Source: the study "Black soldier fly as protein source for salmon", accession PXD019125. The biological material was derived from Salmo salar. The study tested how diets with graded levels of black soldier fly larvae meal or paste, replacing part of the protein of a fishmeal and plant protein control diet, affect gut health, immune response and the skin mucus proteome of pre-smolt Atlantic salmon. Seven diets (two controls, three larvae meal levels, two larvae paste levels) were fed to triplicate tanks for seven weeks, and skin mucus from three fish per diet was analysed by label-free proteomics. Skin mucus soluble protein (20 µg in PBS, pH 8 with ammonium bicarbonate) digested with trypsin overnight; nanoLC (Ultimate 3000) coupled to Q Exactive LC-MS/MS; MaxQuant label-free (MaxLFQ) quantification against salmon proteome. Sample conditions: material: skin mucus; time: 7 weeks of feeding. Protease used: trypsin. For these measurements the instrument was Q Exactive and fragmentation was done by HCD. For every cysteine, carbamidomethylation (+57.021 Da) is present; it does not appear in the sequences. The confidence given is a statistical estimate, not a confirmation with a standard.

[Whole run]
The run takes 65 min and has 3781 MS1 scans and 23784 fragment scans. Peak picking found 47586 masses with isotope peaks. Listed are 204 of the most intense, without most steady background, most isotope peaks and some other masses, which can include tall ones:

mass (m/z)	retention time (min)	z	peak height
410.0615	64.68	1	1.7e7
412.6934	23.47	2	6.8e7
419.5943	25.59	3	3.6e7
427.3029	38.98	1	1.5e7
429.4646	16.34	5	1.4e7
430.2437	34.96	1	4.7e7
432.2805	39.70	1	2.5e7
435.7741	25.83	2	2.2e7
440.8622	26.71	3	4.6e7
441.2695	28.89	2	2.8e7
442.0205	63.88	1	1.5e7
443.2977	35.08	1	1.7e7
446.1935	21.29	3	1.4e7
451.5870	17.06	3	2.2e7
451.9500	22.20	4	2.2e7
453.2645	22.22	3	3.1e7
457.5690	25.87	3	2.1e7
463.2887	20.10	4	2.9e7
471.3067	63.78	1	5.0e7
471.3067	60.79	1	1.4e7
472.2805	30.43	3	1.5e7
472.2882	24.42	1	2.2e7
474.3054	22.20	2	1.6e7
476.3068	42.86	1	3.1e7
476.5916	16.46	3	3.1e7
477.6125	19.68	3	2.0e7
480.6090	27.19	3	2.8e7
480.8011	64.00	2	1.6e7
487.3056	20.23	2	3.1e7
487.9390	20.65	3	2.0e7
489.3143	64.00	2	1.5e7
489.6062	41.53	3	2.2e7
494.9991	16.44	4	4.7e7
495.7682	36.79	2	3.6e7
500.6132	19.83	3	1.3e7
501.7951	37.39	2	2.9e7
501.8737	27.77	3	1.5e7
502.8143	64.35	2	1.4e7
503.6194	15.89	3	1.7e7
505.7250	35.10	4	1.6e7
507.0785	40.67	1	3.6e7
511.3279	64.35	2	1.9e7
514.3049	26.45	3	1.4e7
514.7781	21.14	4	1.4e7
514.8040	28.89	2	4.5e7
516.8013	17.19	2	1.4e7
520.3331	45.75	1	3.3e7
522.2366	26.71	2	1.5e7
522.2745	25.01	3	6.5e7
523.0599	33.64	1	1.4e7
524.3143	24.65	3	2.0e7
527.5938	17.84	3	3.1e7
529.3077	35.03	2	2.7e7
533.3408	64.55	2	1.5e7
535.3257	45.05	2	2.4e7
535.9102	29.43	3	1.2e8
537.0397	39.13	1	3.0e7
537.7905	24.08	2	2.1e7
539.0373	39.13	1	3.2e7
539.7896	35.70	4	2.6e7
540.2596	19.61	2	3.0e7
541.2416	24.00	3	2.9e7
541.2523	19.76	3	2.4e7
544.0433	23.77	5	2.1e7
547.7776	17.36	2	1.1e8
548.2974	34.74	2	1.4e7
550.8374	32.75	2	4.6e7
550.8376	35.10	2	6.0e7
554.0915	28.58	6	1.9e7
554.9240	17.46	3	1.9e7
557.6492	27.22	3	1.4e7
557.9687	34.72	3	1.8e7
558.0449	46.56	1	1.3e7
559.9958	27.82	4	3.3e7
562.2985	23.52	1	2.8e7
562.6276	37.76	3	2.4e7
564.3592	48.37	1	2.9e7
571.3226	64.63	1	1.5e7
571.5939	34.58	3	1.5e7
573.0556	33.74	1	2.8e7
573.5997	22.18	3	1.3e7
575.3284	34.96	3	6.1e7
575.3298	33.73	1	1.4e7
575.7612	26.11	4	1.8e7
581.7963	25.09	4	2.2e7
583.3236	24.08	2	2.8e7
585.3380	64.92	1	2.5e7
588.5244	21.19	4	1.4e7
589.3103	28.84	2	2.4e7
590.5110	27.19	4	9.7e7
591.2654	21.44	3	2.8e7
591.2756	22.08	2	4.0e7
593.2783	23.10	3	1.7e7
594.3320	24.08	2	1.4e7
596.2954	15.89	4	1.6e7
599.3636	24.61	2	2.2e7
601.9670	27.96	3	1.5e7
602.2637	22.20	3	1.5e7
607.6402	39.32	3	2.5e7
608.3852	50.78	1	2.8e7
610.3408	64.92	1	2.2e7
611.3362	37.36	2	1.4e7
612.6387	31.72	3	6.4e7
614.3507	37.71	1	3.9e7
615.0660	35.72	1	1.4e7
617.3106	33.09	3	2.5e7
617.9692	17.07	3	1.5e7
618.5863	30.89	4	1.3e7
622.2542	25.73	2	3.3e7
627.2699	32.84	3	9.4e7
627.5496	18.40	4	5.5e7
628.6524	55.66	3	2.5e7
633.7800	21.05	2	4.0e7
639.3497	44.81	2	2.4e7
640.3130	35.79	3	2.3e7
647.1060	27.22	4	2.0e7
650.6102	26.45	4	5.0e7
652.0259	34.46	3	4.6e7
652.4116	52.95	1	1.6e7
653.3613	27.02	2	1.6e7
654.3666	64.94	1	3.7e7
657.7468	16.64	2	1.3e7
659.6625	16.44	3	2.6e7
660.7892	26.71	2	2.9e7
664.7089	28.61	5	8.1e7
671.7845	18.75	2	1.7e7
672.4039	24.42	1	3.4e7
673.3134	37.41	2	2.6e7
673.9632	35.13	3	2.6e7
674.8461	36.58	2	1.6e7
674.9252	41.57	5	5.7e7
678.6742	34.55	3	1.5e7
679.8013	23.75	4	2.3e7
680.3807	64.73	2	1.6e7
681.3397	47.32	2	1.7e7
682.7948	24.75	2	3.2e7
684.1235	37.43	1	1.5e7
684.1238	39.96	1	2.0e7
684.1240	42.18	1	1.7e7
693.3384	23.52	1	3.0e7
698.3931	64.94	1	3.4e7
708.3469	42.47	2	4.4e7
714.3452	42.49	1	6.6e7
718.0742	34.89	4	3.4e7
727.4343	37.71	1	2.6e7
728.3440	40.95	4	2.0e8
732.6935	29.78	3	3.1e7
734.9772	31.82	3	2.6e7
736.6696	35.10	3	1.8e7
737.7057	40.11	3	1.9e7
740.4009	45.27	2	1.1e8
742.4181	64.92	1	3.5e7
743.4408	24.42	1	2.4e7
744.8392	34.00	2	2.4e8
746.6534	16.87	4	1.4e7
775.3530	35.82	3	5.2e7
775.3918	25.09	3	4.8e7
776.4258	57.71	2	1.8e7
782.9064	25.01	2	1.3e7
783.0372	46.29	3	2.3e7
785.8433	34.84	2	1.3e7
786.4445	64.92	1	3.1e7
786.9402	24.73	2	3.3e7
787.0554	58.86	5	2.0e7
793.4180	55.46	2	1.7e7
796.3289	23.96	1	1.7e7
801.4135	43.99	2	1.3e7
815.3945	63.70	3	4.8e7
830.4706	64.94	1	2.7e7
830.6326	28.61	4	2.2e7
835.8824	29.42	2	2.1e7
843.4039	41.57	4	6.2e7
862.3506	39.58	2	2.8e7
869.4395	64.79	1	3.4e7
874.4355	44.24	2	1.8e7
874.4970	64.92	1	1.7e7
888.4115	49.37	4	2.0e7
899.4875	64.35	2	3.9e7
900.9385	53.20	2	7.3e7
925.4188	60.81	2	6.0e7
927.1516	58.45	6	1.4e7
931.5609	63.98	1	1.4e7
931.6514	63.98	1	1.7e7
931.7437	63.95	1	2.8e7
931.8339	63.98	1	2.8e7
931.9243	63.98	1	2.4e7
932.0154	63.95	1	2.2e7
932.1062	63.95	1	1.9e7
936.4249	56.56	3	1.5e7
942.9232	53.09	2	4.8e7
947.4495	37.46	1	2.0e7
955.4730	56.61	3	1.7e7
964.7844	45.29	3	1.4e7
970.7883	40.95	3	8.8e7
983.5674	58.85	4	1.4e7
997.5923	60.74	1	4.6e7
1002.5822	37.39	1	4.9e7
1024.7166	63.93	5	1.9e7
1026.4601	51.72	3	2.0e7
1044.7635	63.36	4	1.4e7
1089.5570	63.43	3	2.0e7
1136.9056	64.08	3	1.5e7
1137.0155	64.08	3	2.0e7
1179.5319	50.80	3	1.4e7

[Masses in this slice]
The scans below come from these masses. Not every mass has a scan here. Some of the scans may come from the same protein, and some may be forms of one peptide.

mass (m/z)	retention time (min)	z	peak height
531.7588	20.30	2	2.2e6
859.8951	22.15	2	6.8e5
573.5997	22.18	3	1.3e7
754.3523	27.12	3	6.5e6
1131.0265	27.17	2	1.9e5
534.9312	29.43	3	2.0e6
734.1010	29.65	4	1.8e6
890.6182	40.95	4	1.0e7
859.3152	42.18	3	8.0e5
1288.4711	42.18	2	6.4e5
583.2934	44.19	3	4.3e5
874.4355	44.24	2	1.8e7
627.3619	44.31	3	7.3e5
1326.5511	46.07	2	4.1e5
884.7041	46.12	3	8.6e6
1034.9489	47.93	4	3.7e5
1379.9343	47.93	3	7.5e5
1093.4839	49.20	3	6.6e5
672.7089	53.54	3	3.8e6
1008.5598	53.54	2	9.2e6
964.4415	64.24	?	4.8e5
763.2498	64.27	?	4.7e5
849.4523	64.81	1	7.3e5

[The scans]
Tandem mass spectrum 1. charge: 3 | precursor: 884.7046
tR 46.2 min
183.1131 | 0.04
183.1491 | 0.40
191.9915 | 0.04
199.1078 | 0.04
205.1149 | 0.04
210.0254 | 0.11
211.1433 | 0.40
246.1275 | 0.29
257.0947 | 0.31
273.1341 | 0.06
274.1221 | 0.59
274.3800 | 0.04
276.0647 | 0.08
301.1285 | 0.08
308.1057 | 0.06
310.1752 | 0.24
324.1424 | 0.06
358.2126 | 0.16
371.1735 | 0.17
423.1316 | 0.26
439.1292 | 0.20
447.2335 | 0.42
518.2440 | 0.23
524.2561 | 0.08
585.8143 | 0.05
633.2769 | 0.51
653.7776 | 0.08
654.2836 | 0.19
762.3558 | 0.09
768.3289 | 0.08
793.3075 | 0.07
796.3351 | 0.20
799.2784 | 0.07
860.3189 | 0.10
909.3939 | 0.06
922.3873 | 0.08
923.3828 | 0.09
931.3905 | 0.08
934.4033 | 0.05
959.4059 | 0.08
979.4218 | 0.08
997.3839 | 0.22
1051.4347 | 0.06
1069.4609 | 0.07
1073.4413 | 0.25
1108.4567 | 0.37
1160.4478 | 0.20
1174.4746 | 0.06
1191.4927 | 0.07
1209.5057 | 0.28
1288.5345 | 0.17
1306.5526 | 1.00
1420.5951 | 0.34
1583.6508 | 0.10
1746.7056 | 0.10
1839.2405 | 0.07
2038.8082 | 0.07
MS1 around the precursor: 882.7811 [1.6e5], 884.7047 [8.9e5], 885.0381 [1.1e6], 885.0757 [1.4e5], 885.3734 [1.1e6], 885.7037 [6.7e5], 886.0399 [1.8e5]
Top hit: ICPLFCDYYNPTGECEWHYK, confident, 99%
Protein: Mucin-5AC (LOC106562293, A0ABM3CII3)
Peak annotations:
183.1491  int. PL-CO
199.1078  int. PT
211.1433  int. PL
246.1275  a2
273.1341  int. HY-CO
274.1221  b2
276.0647  int. CD
301.1285  int. HY
308.1057  int. FC
310.1752  y2
358.2126  int. PLF
371.1735  b3
423.1316  int. FCD
439.1292  int. CDY
447.2335  y3
518.2440  int. CPLF
653.7776  y10²⁺
762.3558  y5
796.3351  int. PLFCDY
922.3873  y6
923.3828  y6 iso1
931.3905  y14²⁺
1051.4347  y7
1069.4609  b8
1108.4567  y8
1191.4927  y9-H2O
1209.5057  y9
1288.5345  y10-H2O
1306.5526  y10
1420.5951  y11
1583.6508  y12
1746.7056  y13

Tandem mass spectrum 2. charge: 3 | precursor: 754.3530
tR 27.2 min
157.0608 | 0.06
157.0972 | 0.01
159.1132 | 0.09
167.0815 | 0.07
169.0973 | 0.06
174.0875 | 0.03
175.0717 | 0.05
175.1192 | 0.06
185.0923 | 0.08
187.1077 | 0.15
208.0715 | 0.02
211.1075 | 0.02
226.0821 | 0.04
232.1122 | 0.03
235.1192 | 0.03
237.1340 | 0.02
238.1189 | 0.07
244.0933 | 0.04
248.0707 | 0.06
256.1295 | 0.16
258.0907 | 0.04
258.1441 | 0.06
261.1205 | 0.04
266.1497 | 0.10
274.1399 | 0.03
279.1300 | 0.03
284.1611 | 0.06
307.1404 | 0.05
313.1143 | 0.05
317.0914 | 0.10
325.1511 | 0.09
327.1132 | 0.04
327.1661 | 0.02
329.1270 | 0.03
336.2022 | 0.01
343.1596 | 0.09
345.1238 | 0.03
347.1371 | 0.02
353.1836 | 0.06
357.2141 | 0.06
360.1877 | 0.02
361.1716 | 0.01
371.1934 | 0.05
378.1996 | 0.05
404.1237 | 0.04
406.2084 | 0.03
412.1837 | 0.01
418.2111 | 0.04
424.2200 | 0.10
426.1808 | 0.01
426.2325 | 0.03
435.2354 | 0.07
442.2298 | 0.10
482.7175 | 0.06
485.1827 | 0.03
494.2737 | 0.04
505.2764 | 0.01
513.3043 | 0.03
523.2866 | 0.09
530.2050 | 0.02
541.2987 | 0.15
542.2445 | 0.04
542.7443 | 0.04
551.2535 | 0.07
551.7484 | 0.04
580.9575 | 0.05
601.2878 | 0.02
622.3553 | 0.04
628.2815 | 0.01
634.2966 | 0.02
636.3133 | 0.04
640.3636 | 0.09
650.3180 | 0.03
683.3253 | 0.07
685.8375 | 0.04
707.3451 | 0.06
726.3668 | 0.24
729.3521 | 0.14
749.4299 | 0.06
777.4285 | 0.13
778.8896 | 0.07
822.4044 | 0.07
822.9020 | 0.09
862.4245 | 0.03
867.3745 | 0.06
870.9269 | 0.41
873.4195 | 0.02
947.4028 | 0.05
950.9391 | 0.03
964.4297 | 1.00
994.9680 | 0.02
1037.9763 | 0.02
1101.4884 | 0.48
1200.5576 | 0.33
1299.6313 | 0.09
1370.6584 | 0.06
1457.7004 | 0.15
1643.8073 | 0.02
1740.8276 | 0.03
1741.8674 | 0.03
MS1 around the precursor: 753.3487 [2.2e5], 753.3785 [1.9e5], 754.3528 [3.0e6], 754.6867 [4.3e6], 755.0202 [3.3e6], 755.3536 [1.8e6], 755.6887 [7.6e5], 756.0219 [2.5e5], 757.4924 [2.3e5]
Top hit: VSSSCPSVSAVVHPCASNPYR, confident, 99%
Protein: Mucin-5AC (LOC106562293, A0ABM3CII3)
Peak annotations:
157.0608  int. SS-H2O
157.0972  int. PS-CO
159.1132  a2
167.0815  int. PS-H2O
169.0973  b2-H2O
175.0717  int. SS
175.1192  y1
185.0923  int. PS
187.1077  b2
235.1192  int. HP
237.1340  int. VH
248.0707  int. SC
256.1295  b3-H2O
258.0907  int. CP
258.1441  int. VSA
266.1497  int. PSV-H2O
274.1399  b3
284.1611  int. PSV
327.1132  int. SCP-H2O
329.1270  int. PCA
336.2022  int. VVH
343.1596  b4-H2O
345.1238  int. SCP
357.2141  int. VSAV
361.1716  b4
371.1934  int. PSVS
418.2111  y3-NH3
435.2354  y3
442.2298  int. PSVSA
482.7175  y8²⁺
530.2050  int. PCASN
541.2987  int. PSVSAV
542.2445  y9-H2O²⁺
542.7443  y9-NH3²⁺
551.2535  y9²⁺
636.3133  y5
650.3180  y11²⁺
685.8375  y12²⁺
707.3451  y6
729.3521  y13²⁺
778.8896  y14²⁺
822.4044  y15²⁺
822.9020  y15²⁺ iso1
862.4245  y16-NH3²⁺
867.3745  y7
870.9269  y16²⁺
947.4028  y8-NH3
950.9391  y17²⁺
964.4297  y8
1037.9763  y19²⁺
1101.4884  y9
1200.5576  y10
1299.6313  y11
1370.6584  y12
1457.7004  y13
1643.8073  y15
1740.8276  y16

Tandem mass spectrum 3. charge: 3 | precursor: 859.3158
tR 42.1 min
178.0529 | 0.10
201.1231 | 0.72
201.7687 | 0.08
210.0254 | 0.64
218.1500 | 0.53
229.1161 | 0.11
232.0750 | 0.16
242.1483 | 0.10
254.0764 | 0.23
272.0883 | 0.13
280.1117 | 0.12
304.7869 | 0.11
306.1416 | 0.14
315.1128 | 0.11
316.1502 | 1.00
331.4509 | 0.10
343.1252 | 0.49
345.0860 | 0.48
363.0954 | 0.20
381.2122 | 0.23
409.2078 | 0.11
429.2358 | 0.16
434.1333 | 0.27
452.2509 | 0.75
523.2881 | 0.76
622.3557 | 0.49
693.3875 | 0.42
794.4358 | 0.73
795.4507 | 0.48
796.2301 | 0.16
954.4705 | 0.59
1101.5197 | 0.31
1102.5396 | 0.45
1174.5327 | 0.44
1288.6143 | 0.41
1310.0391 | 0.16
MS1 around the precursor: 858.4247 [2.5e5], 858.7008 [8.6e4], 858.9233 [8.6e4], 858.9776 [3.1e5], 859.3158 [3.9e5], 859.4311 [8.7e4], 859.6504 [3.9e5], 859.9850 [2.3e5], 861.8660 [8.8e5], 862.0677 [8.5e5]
Top hit: DSCACDSGGDCECFCTAVAAYAK selected as M+1, confident, 99%
Protein: Mucin-5AC (LOC106562293, A0ABM3CII3)
Peak annotations:
201.1231  y2-NH3
218.1500  y2
232.0750  int. CA
242.1483  int. AVA
345.0860  b3-H2O
363.0954  b3
381.2122  y3
434.1333  b4
452.2509  y4
523.2881  y5
622.3557  y6
693.3875  y7
794.4358  y8
796.2301  b7
954.4705  y9

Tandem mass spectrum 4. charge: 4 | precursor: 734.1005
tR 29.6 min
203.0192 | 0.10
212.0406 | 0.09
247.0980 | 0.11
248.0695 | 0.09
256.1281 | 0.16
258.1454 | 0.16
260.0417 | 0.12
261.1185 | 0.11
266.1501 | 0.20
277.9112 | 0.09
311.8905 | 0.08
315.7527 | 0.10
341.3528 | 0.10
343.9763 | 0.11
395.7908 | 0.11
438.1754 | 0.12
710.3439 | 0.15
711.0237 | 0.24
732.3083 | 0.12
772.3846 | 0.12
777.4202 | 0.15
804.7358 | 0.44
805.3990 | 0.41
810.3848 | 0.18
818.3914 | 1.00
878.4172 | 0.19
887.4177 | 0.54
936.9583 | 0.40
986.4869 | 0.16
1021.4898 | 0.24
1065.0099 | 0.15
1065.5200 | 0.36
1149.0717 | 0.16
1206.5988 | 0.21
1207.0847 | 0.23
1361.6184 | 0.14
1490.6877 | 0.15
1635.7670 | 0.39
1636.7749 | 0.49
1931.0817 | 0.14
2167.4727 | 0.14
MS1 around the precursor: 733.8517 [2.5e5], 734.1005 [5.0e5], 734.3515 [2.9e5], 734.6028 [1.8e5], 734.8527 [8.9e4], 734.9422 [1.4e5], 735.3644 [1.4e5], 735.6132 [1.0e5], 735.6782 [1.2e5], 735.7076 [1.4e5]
Top hit: VSSSCPSVSAVVHPCASNPYRASWAQK selected as M+1, possible, 60%
Protein: Mucin-5AC (LOC106562293, A0ABM3CII3), if the peptide is right
Peak annotations:
256.1281  b3-H2O
258.1454  y2-NH3
710.3439  y19³⁺
772.3846  y21³⁺
804.7358  y22³⁺
818.3914  y14²⁺
878.4172  y15-NH3²⁺
1021.4898  y18²⁺
1065.0099  y19²⁺
1065.5200  y19²⁺ iso1
1149.0717  y21-H2O²⁺
1206.5988  y22²⁺
1635.7670  y14
1636.7749  y14 iso1

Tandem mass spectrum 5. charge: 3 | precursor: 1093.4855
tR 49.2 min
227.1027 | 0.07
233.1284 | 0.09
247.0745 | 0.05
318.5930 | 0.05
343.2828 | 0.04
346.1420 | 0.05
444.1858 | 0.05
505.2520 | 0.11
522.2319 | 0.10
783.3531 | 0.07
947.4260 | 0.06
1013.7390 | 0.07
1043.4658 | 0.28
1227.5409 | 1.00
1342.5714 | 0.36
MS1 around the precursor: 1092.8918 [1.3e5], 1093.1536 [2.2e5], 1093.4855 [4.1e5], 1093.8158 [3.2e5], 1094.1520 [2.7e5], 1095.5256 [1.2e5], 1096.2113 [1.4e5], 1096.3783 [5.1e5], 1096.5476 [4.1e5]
Top hit: QCSIINSDVFAACQNQVDPSPYYDACVR selected as M+1, possible, 55%
Protein: Mucin-5AC (LOC106562293, A0ABM3CII3), if the peptide is right
Peak annotations:
505.2520  y4
522.2319  y8²⁺
783.3531  y6
1043.4658  y8
1227.5409  y10
1342.5714  y11

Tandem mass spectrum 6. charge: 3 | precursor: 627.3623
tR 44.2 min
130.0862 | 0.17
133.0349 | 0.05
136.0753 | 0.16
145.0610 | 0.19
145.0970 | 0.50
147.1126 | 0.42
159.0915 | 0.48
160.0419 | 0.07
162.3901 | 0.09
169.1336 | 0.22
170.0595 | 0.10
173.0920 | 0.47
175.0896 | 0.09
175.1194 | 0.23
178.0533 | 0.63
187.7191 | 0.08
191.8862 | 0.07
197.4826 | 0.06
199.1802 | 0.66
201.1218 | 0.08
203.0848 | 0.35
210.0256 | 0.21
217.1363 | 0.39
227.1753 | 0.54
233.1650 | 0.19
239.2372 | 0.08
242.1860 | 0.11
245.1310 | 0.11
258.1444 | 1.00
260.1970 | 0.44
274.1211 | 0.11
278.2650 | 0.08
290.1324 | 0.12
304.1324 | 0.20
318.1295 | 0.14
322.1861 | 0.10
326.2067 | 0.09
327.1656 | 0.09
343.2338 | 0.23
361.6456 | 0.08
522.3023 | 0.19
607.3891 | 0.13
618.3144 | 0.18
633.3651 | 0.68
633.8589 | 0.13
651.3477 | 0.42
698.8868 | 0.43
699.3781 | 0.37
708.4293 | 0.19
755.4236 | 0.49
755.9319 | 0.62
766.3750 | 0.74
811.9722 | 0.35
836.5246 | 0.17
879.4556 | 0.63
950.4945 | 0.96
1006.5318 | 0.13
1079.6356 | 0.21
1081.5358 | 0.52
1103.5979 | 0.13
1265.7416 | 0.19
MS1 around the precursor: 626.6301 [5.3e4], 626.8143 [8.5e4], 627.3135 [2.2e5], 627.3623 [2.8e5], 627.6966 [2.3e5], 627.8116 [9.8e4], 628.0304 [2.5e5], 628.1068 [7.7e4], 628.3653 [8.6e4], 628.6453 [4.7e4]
Top hit: SGLILMWDKKTSLFIK, confident, 99%
Protein: Mucin-5AC (LOC106562293, A0ABM3CII3)
Peak annotations:
130.0862  y1-NH3
145.0610  b2
147.1126  y1
159.0915  imm W
242.1860  y2-H2O
258.1444  b3
260.1970  y2
607.3891  y5
633.3651  y10²⁺
698.8868  y11²⁺
708.4293  y6
755.4236  y12²⁺
755.9319  y12²⁺ iso1
811.9722  y13²⁺
836.5246  y7
1079.6356  y9

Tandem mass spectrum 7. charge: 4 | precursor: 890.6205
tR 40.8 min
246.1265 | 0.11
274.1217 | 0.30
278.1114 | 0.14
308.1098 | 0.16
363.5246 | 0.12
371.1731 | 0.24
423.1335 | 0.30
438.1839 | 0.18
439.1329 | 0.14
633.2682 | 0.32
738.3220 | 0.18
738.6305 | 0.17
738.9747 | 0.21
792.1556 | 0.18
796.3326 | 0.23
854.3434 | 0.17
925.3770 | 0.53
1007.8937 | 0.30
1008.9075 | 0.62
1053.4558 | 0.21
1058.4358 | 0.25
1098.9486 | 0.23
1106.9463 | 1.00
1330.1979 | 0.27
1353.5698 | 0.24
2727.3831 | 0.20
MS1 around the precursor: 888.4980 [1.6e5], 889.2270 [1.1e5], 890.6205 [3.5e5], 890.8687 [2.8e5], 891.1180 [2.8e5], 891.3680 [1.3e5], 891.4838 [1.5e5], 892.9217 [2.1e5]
Top hit: ICPLFCDYYNPTGECEWHYKACGAQCMK selected as M+1, probable, 90%
Protein: Mucin-5AC (LOC106562293, A0ABM3CII3)
Peak annotations:
246.1265  a2
274.1217  b2
278.1114  int. YN
371.1731  b3
423.1335  int. FCD
438.1839  y3
633.2682  int. PLFCD
796.3326  int. PLFCDY
854.3434  y7
925.3770  y8
1007.8937  y16²⁺
1053.4558  y9
1058.4358  y17²⁺
1106.9463  y18²⁺
1353.5698  y11

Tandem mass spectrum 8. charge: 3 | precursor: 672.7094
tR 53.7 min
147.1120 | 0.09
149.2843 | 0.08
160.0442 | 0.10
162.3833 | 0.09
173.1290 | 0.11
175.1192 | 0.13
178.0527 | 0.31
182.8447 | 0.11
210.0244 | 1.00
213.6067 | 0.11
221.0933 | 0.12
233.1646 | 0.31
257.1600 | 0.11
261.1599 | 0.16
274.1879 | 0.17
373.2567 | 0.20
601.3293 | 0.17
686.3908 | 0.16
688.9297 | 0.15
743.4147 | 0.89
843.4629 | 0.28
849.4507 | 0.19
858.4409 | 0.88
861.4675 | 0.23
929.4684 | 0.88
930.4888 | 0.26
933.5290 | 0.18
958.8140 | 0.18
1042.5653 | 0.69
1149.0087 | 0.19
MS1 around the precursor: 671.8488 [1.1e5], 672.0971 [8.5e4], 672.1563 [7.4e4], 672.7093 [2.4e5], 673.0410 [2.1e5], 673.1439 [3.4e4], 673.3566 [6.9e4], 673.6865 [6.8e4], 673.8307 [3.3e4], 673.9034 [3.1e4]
Top hit: LFLGTSELILADGNAQVVR, confident, 99%
Protein: Mucin-5AC (LOC106562293, A0ABM3CII3)
Peak annotations:
175.1192  y1
233.1646  a2
257.1600  y2-NH3
261.1599  b2
274.1879  y2
373.2567  y3
601.3293  b6-H2O
686.3908  y6
743.4147  y7
843.4629  b8-H2O
858.4409  y8
861.4675  b8
929.4684  y9
1042.5653  y10

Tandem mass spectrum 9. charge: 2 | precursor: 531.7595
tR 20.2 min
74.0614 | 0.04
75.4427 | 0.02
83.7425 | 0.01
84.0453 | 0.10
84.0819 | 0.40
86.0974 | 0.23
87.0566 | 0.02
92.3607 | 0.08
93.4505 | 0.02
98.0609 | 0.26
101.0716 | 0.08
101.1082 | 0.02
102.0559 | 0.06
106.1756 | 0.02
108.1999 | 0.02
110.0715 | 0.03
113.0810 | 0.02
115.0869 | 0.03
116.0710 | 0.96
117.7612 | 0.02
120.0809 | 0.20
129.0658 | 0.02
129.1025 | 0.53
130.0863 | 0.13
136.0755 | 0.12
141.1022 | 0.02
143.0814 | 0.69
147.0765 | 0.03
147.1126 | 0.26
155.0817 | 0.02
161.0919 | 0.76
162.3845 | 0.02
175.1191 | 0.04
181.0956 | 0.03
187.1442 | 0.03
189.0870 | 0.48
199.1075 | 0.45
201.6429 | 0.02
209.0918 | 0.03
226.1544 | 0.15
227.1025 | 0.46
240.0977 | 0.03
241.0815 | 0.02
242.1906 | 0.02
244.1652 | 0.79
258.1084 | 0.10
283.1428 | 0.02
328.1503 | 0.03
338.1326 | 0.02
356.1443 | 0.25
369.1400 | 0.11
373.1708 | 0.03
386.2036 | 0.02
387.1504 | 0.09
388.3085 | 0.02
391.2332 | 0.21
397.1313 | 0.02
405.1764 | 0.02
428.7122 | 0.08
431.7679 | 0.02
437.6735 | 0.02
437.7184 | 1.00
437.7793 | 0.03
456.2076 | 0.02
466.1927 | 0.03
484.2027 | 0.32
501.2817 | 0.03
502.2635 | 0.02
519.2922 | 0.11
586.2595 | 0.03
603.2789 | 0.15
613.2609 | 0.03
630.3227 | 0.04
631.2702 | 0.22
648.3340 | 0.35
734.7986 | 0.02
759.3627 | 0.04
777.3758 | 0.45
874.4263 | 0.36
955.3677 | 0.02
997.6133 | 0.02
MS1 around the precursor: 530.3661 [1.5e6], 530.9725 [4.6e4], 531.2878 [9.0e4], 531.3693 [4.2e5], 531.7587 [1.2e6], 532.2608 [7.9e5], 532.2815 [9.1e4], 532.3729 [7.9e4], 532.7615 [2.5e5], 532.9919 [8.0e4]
Top hit: STPEEQFPK, confident, 99%
Protein: Mucin-5AC (LOC106562293, A0ABM3CII3)
Peak annotations:
84.0453  imm E-H2O
84.0819  imm K-NH3
101.0716  imm Q
101.1082  imm K
102.0559  imm E
120.0809  imm F
129.1025  y1-H2O
130.0863  y1-NH3
147.1126  y1
161.0919  a2
181.0956  int. TP-H2O
189.0870  b2
199.1075  int. TP
209.0918  int. PE-H2O
226.1544  y2-H2O
227.1025  int. PE
240.0977  int. EQ-H2O
244.1652  y2
258.1084  int. EQ
328.1503  int. TPE
338.1326  int. PEE-H2O
356.1443  int. PEE
369.1400  int. EEQ-H2O
387.1504  int. EEQ
391.2332  y3
405.1764  int. EQF
428.7122  y7-H2O²⁺
437.7184  y7²⁺
484.2027  int. PEEQ
501.2817  y4-H2O
502.2635  y4-NH3
519.2922  y4
630.3227  y5-H2O
631.2702  int. PEEQF
648.3340  y5
759.3627  y6-H2O
777.3758  y6
874.4263  y7

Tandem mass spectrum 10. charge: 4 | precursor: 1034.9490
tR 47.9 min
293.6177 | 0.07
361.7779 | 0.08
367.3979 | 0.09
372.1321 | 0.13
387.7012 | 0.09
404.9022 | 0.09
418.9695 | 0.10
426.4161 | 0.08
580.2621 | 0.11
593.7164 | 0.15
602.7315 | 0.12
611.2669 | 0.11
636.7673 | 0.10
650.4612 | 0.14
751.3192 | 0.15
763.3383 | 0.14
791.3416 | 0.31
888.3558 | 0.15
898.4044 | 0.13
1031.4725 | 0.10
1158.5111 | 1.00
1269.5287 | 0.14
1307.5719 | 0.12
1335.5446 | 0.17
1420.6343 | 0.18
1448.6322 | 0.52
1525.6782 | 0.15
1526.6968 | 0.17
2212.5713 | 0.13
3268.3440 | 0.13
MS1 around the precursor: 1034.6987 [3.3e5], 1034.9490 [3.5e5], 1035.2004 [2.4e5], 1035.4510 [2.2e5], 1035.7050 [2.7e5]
Top hit: TCRNPSGDCSSLIPALEGCYPNCPAAQPYFNEETMK selected as M+2, possible, 55%
Protein: Mucin-5AC (LOC106562293, A0ABM3CII3), if the peptide is right
Peak annotations:
372.1321  int. PNC
602.7315  b11-H2O²⁺
611.2669  b5-H2O
751.3192  y6
763.3383  y13²⁺
888.3558  b8
898.4044  y7
1158.5111  y9
1269.5287  y10-NH3
1335.5446  b12
1448.6322  b13
1525.6782  y13

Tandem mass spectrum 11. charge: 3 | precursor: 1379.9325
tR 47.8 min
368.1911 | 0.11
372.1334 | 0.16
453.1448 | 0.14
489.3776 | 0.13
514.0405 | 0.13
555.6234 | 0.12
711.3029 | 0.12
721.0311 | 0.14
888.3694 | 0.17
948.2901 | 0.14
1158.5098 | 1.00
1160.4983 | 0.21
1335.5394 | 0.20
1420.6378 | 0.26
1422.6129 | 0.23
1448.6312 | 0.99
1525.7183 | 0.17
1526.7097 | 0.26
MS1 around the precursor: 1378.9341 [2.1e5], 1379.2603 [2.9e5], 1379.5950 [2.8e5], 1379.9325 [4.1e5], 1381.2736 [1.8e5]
Top hit: TCRNPSGDCSSLIPALEGCYPNCPAAQPYFNEETMK selected as M+3, possible, 60%
Protein: Mucin-5AC (LOC106562293, A0ABM3CII3), if the peptide is right
Peak annotations:
368.1911  int. PAAQ
372.1334  int. PNC
888.3694  b8
1158.5098  y9
1335.5394  b12
1420.6378  a13
1448.6312  b13
1525.7183  y13
1526.7097  y13 iso1

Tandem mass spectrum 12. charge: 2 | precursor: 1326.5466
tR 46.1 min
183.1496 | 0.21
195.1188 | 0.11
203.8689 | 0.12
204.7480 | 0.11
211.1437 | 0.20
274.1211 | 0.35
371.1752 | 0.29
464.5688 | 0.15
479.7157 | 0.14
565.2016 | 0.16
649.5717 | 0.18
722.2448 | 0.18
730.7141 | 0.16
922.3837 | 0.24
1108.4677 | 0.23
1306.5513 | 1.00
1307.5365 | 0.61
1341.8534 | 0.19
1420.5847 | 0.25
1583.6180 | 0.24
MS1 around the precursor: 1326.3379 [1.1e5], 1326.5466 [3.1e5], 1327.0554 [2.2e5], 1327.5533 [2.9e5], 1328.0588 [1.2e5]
Same neutral mass as scan 1, at another charge and at about the same time. Shared peaks include scan 1's b2, b3, y6, y8, y10 and y11.
Top hit: ICPLFCDYYNPTGECEWHYK, probable, 90%
Protein: Mucin-5AC (LOC106562293, A0ABM3CII3)
Peak annotations:
183.1496  int. PL-CO
211.1437  int. PL
274.1211  b2
371.1752  b3
922.3837  y6
1108.4677  y8
1306.5513  y10
1420.5847  y11

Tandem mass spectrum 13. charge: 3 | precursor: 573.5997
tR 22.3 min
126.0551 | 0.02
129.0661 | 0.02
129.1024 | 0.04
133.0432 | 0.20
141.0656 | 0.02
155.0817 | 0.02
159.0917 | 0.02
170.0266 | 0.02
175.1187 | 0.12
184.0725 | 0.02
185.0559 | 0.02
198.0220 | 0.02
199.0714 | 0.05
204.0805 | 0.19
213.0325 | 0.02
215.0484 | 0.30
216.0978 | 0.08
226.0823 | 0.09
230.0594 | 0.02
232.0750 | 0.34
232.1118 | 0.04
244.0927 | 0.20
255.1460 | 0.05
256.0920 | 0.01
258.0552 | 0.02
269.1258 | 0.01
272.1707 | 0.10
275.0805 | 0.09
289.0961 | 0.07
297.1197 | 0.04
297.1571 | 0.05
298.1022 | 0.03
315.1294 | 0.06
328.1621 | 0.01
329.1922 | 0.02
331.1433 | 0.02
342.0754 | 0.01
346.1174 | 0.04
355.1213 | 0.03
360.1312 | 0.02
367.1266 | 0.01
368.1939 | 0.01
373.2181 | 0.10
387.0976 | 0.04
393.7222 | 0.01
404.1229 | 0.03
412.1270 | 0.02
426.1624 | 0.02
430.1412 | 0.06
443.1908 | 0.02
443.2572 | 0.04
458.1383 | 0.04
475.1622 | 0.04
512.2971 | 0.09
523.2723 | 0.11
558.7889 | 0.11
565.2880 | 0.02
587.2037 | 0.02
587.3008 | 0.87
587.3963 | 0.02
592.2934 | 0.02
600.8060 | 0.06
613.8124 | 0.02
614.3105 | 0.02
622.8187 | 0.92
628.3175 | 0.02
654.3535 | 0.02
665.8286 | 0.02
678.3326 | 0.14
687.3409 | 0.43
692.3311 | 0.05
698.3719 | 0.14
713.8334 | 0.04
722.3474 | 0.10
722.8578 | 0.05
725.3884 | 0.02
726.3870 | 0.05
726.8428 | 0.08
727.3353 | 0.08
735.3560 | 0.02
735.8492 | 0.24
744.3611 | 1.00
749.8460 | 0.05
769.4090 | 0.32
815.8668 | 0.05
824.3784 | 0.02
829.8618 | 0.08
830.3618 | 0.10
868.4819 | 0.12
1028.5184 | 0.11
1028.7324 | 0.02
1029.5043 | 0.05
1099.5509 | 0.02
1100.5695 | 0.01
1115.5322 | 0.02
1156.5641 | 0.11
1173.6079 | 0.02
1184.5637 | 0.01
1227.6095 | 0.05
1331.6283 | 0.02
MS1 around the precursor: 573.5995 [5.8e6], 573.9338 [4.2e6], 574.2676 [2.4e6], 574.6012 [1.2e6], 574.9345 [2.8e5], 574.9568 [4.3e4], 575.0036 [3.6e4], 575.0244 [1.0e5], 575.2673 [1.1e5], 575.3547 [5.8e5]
Top hit: ACNEAGACVAWRTPR, confident, 99%
Protein: Mucin-5AC (LOC106562293, A0ABM3CII3)
Peak annotations:
129.0661  int. AG
133.0432  imm C(cam)
159.0917  imm W
175.1187  y1
204.0805  a2
216.0978  int. NE-CO
226.0823  int. NE-H2O
232.0750  b2
244.0927  int. NE
255.1460  y2-NH3
272.1707  y2
275.0805  int. CN
289.0961  int. GAC
297.1197  int. NEA-H2O
315.1294  int. NEA
331.1433  int. ACV
346.1174  b3
360.1312  int. AGAC
373.2181  y3
393.7222  y6²⁺
404.1229  int. CNE
443.2572  y7²⁺
458.1383  b4-NH3
475.1622  b4
512.2971  y4-NH3
523.2723  y8²⁺
558.7889  y9²⁺
587.3008  y10²⁺
613.8124  y11-H2O²⁺
614.3105  y11-NH3²⁺
622.8187  y11²⁺
678.3326  y12-H2O²⁺
687.3409  y12²⁺
698.3719  y5-NH3
735.3560  y13-H2O²⁺
735.8492  y13-NH3²⁺
744.3611  y13²⁺
769.4090  y6-NH3
815.8668  y14-NH3²⁺
824.3784  y14²⁺
868.4819  y7-NH3
1028.5184  y8-NH3
1099.5509  y9-NH3
1156.5641  y10-NH3
1227.6095  y11-NH3

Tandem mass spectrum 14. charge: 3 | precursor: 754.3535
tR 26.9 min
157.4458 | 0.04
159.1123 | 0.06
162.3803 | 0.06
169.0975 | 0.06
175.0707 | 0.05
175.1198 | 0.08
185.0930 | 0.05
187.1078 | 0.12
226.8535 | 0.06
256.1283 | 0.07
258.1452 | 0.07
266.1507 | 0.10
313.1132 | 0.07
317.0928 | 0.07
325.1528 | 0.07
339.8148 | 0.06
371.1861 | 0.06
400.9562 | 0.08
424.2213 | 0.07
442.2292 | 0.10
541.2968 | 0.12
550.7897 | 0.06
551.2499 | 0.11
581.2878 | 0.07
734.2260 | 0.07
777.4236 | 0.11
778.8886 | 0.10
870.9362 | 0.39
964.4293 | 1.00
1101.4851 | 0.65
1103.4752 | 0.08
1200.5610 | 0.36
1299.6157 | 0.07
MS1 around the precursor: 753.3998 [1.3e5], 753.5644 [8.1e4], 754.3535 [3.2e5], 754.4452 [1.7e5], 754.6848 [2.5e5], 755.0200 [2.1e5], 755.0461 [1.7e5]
The same precursor as scan 2 and at about the same time. The peaks in common include that scan's y1, y8, y9, y9²⁺, y10, y11, y14²⁺ and y16²⁺.
Top hit: VSSSCPSVSAVVHPCASNPYR, probable, 90%
Protein: Mucin-5AC (LOC106562293, A0ABM3CII3)
Peak annotations:
159.1123  a2
169.0975  b2-H2O
175.0707  int. SS
175.1198  y1
185.0930  int. PS
187.1078  b2
256.1283  b3-H2O
258.1452  int. VSA
442.2292  int. PSVSA
541.2968  int. PSVSAV
551.2499  y9²⁺
778.8886  y14²⁺
870.9362  y16²⁺
964.4293  y8
1101.4851  y9
1200.5610  y10
1299.6157  y11

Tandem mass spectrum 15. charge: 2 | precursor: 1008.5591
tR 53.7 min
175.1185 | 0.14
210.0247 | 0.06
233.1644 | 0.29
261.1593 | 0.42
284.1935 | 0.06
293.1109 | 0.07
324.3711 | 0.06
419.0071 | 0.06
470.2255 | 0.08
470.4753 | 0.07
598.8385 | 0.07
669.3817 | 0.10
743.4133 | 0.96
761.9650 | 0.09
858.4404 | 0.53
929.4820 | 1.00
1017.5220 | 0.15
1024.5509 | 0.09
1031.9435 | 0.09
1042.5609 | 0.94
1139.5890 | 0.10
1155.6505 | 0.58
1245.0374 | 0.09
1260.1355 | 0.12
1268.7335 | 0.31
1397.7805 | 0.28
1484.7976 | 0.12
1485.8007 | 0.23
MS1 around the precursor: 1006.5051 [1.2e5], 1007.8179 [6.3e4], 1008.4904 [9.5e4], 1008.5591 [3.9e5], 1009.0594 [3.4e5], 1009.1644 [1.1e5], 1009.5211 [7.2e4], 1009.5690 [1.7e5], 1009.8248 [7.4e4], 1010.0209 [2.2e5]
The same neutral mass as scan 8, at another charge and at about the same time. The peaks in common include scan 8's b2, y1, y7, y8, y9 and y10.
Top hit: LFLGTSELILADGNAQVVR, confident, 99%
Protein: Mucin-5AC (LOC106562293, A0ABM3CII3)
Peak annotations:
175.1185  y1
233.1644  a2
261.1593  b2
743.4133  y7
858.4404  y8
929.4820  y9
1024.5509  y10-H2O
1042.5609  y10
1155.6505  y11
1268.7335  y12
1397.7805  y13
1484.7976  y14

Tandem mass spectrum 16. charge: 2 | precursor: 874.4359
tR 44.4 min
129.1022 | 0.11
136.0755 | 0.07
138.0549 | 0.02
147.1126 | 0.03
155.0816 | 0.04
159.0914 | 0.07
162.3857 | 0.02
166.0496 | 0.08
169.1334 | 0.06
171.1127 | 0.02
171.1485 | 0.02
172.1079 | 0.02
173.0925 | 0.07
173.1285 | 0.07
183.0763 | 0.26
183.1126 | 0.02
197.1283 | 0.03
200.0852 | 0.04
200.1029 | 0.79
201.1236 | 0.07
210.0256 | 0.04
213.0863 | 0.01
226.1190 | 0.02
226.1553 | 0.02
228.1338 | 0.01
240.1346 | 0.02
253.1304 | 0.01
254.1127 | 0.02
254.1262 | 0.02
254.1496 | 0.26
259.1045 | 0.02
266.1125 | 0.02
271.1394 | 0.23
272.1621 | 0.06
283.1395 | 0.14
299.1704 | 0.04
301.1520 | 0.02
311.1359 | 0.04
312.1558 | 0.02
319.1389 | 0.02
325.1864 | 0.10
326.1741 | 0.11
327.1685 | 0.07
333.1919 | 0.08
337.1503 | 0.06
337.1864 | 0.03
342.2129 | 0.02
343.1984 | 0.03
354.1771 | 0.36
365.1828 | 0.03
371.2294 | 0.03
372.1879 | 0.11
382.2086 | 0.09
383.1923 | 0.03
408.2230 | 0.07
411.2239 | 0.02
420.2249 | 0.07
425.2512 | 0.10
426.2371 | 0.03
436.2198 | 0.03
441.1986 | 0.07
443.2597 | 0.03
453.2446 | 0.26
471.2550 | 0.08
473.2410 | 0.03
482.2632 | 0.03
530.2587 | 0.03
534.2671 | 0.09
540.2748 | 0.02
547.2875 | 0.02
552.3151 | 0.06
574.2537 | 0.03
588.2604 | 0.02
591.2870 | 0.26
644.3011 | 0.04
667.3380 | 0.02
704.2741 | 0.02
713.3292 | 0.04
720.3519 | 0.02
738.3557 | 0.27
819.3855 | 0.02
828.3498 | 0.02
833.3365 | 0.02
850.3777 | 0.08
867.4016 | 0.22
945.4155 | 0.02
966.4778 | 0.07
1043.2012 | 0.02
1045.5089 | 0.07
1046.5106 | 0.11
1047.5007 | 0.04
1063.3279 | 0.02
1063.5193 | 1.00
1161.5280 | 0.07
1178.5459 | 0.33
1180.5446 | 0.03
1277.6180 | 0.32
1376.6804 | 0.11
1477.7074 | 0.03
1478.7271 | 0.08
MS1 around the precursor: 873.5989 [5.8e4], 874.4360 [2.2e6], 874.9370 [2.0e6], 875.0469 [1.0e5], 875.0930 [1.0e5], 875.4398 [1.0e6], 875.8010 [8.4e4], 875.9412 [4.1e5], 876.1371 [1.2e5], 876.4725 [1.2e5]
Top hit: AQATVVDPVEFGNSWK, confident, 99%
Protein: Mucin-5AC (LOC106562293, A0ABM3CII3)
Peak annotations:
129.1022  y1-H2O
147.1126  y1
155.0816  int. AT-H2O
159.0914  imm W
169.1334  int. PV-CO
172.1079  a2
173.0925  int. AT
173.1285  int. TV-CO
183.0763  b2-NH3
183.1126  int. TV-H2O
197.1283  int. PV
200.1029  b2
201.1236  int. TV
213.0863  int. DP
253.1304  b3-H2O
254.1127  b3-NH3
254.1496  int. ATV-H2O
259.1045  int. GNS
271.1394  b3
272.1621  int. ATV
283.1395  int. QAT-H2O
301.1520  int. QAT
312.1558  int. VDP
319.1389  int. FGN
333.1919  y2
354.1771  b4-H2O
371.2294  int. ATVV
372.1879  b4
411.2239  int. VVDP
420.2249  y3
441.1986  int. DPVE
443.2597  a5
453.2446  b5-H2O
471.2550  b5
473.2410  int. PVEF
530.2587  int. PVEFG
534.2671  y4
552.3151  b6-H2O
591.2870  y5
644.3011  int. PVEFGN
667.3380  b7-H2O
720.3519  y6-H2O
738.3557  y6
850.3777  y7-NH3
867.4016  y7
1045.5089  y9-H2O
1063.5193  y9
1161.5280  y10-NH3
1178.5459  y10
1277.6180  y11
1376.6804  y12

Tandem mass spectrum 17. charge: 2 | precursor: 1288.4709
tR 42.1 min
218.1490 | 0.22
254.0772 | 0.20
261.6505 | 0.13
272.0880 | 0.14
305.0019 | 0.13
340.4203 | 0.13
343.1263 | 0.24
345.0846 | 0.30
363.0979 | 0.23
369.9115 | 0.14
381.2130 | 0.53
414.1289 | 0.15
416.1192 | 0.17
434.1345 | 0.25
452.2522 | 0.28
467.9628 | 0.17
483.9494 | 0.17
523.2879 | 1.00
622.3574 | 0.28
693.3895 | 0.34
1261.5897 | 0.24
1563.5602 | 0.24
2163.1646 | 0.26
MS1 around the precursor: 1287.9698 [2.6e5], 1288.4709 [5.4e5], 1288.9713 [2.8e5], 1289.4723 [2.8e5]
Top hit: DSCACDSGGDCECFCTAVAAYAK selected as M+1, probable, 90%
Protein: Mucin-5AC (LOC106562293, A0ABM3CII3)
Peak annotations:
218.1490  y2
345.0846  b3-H2O
363.0979  b3
381.2130  y3
416.1192  b4-H2O
434.1345  b4
452.2522  y4
523.2879  y5
622.3574  y6
693.3895  y7

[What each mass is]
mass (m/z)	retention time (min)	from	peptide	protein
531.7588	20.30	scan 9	STPEEQFPK	Mucin-5AC (A0ABM3CII3)
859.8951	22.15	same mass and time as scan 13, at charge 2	ACNEAGACVAWRTPR	Mucin-5AC (A0ABM3CII3)
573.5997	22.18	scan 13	ACNEAGACVAWRTPR	Mucin-5AC (A0ABM3CII3)
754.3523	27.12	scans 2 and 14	VSSSCPSVSAVVHPCASNPYR	Mucin-5AC (A0ABM3CII3)
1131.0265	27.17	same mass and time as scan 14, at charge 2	VSSSCPSVSAVVHPCASNPYR	Mucin-5AC (A0ABM3CII3)
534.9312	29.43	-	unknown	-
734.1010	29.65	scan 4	VSSSCPSVSAVVHPCASNPYRASWAQK selected as M+1 (uncertain)	Mucin-5AC (A0ABM3CII3), if the peptide is right
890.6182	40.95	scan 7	ICPLFCDYYNPTGECEWHYKACGAQCMK selected as M+1	Mucin-5AC (A0ABM3CII3)
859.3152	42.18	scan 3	DSCACDSGGDCECFCTAVAAYAK selected as M+1	Mucin-5AC (A0ABM3CII3)
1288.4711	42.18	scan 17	DSCACDSGGDCECFCTAVAAYAK selected as M+1	Mucin-5AC (A0ABM3CII3)
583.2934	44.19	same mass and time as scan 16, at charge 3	AQATVVDPVEFGNSWK	Mucin-5AC (A0ABM3CII3)
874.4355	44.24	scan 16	AQATVVDPVEFGNSWK	Mucin-5AC (A0ABM3CII3)
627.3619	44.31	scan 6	SGLILMWDKKTSLFIK	Mucin-5AC (A0ABM3CII3)
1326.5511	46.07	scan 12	ICPLFCDYYNPTGECEWHYK	Mucin-5AC (A0ABM3CII3)
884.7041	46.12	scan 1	ICPLFCDYYNPTGECEWHYK	Mucin-5AC (A0ABM3CII3)
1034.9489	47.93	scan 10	TCRNPSGDCSSLIPALEGCYPNCPAAQPYFNEETMK selected as M+2 (uncertain)	Mucin-5AC (A0ABM3CII3), if the peptide is right
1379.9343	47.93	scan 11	TCRNPSGDCSSLIPALEGCYPNCPAAQPYFNEETMK selected as M+3 (uncertain)	Mucin-5AC (A0ABM3CII3), if the peptide is right
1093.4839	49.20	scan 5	QCSIINSDVFAACQNQVDPSPYYDACVR selected as M+1 (uncertain)	Mucin-5AC (A0ABM3CII3), if the peptide is right
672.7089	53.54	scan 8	LFLGTSELILADGNAQVVR	Mucin-5AC (A0ABM3CII3)
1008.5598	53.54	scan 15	LFLGTSELILADGNAQVVR	Mucin-5AC (A0ABM3CII3)
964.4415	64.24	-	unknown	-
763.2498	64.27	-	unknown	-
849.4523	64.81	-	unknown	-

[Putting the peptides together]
- Scans 1, 2, 3, 6, 7, 8, 9, 12, 13, 14, 15, 16 and 17: 9 peptides of Mucin-5AC (LOC106562293, A0ABM3CII3). These scans cover residues 950-977, 992-1007, 1035-1071 and 1106-1171 of its 1259 residues. Scans 4, 5, 10 and 11 may belong here too.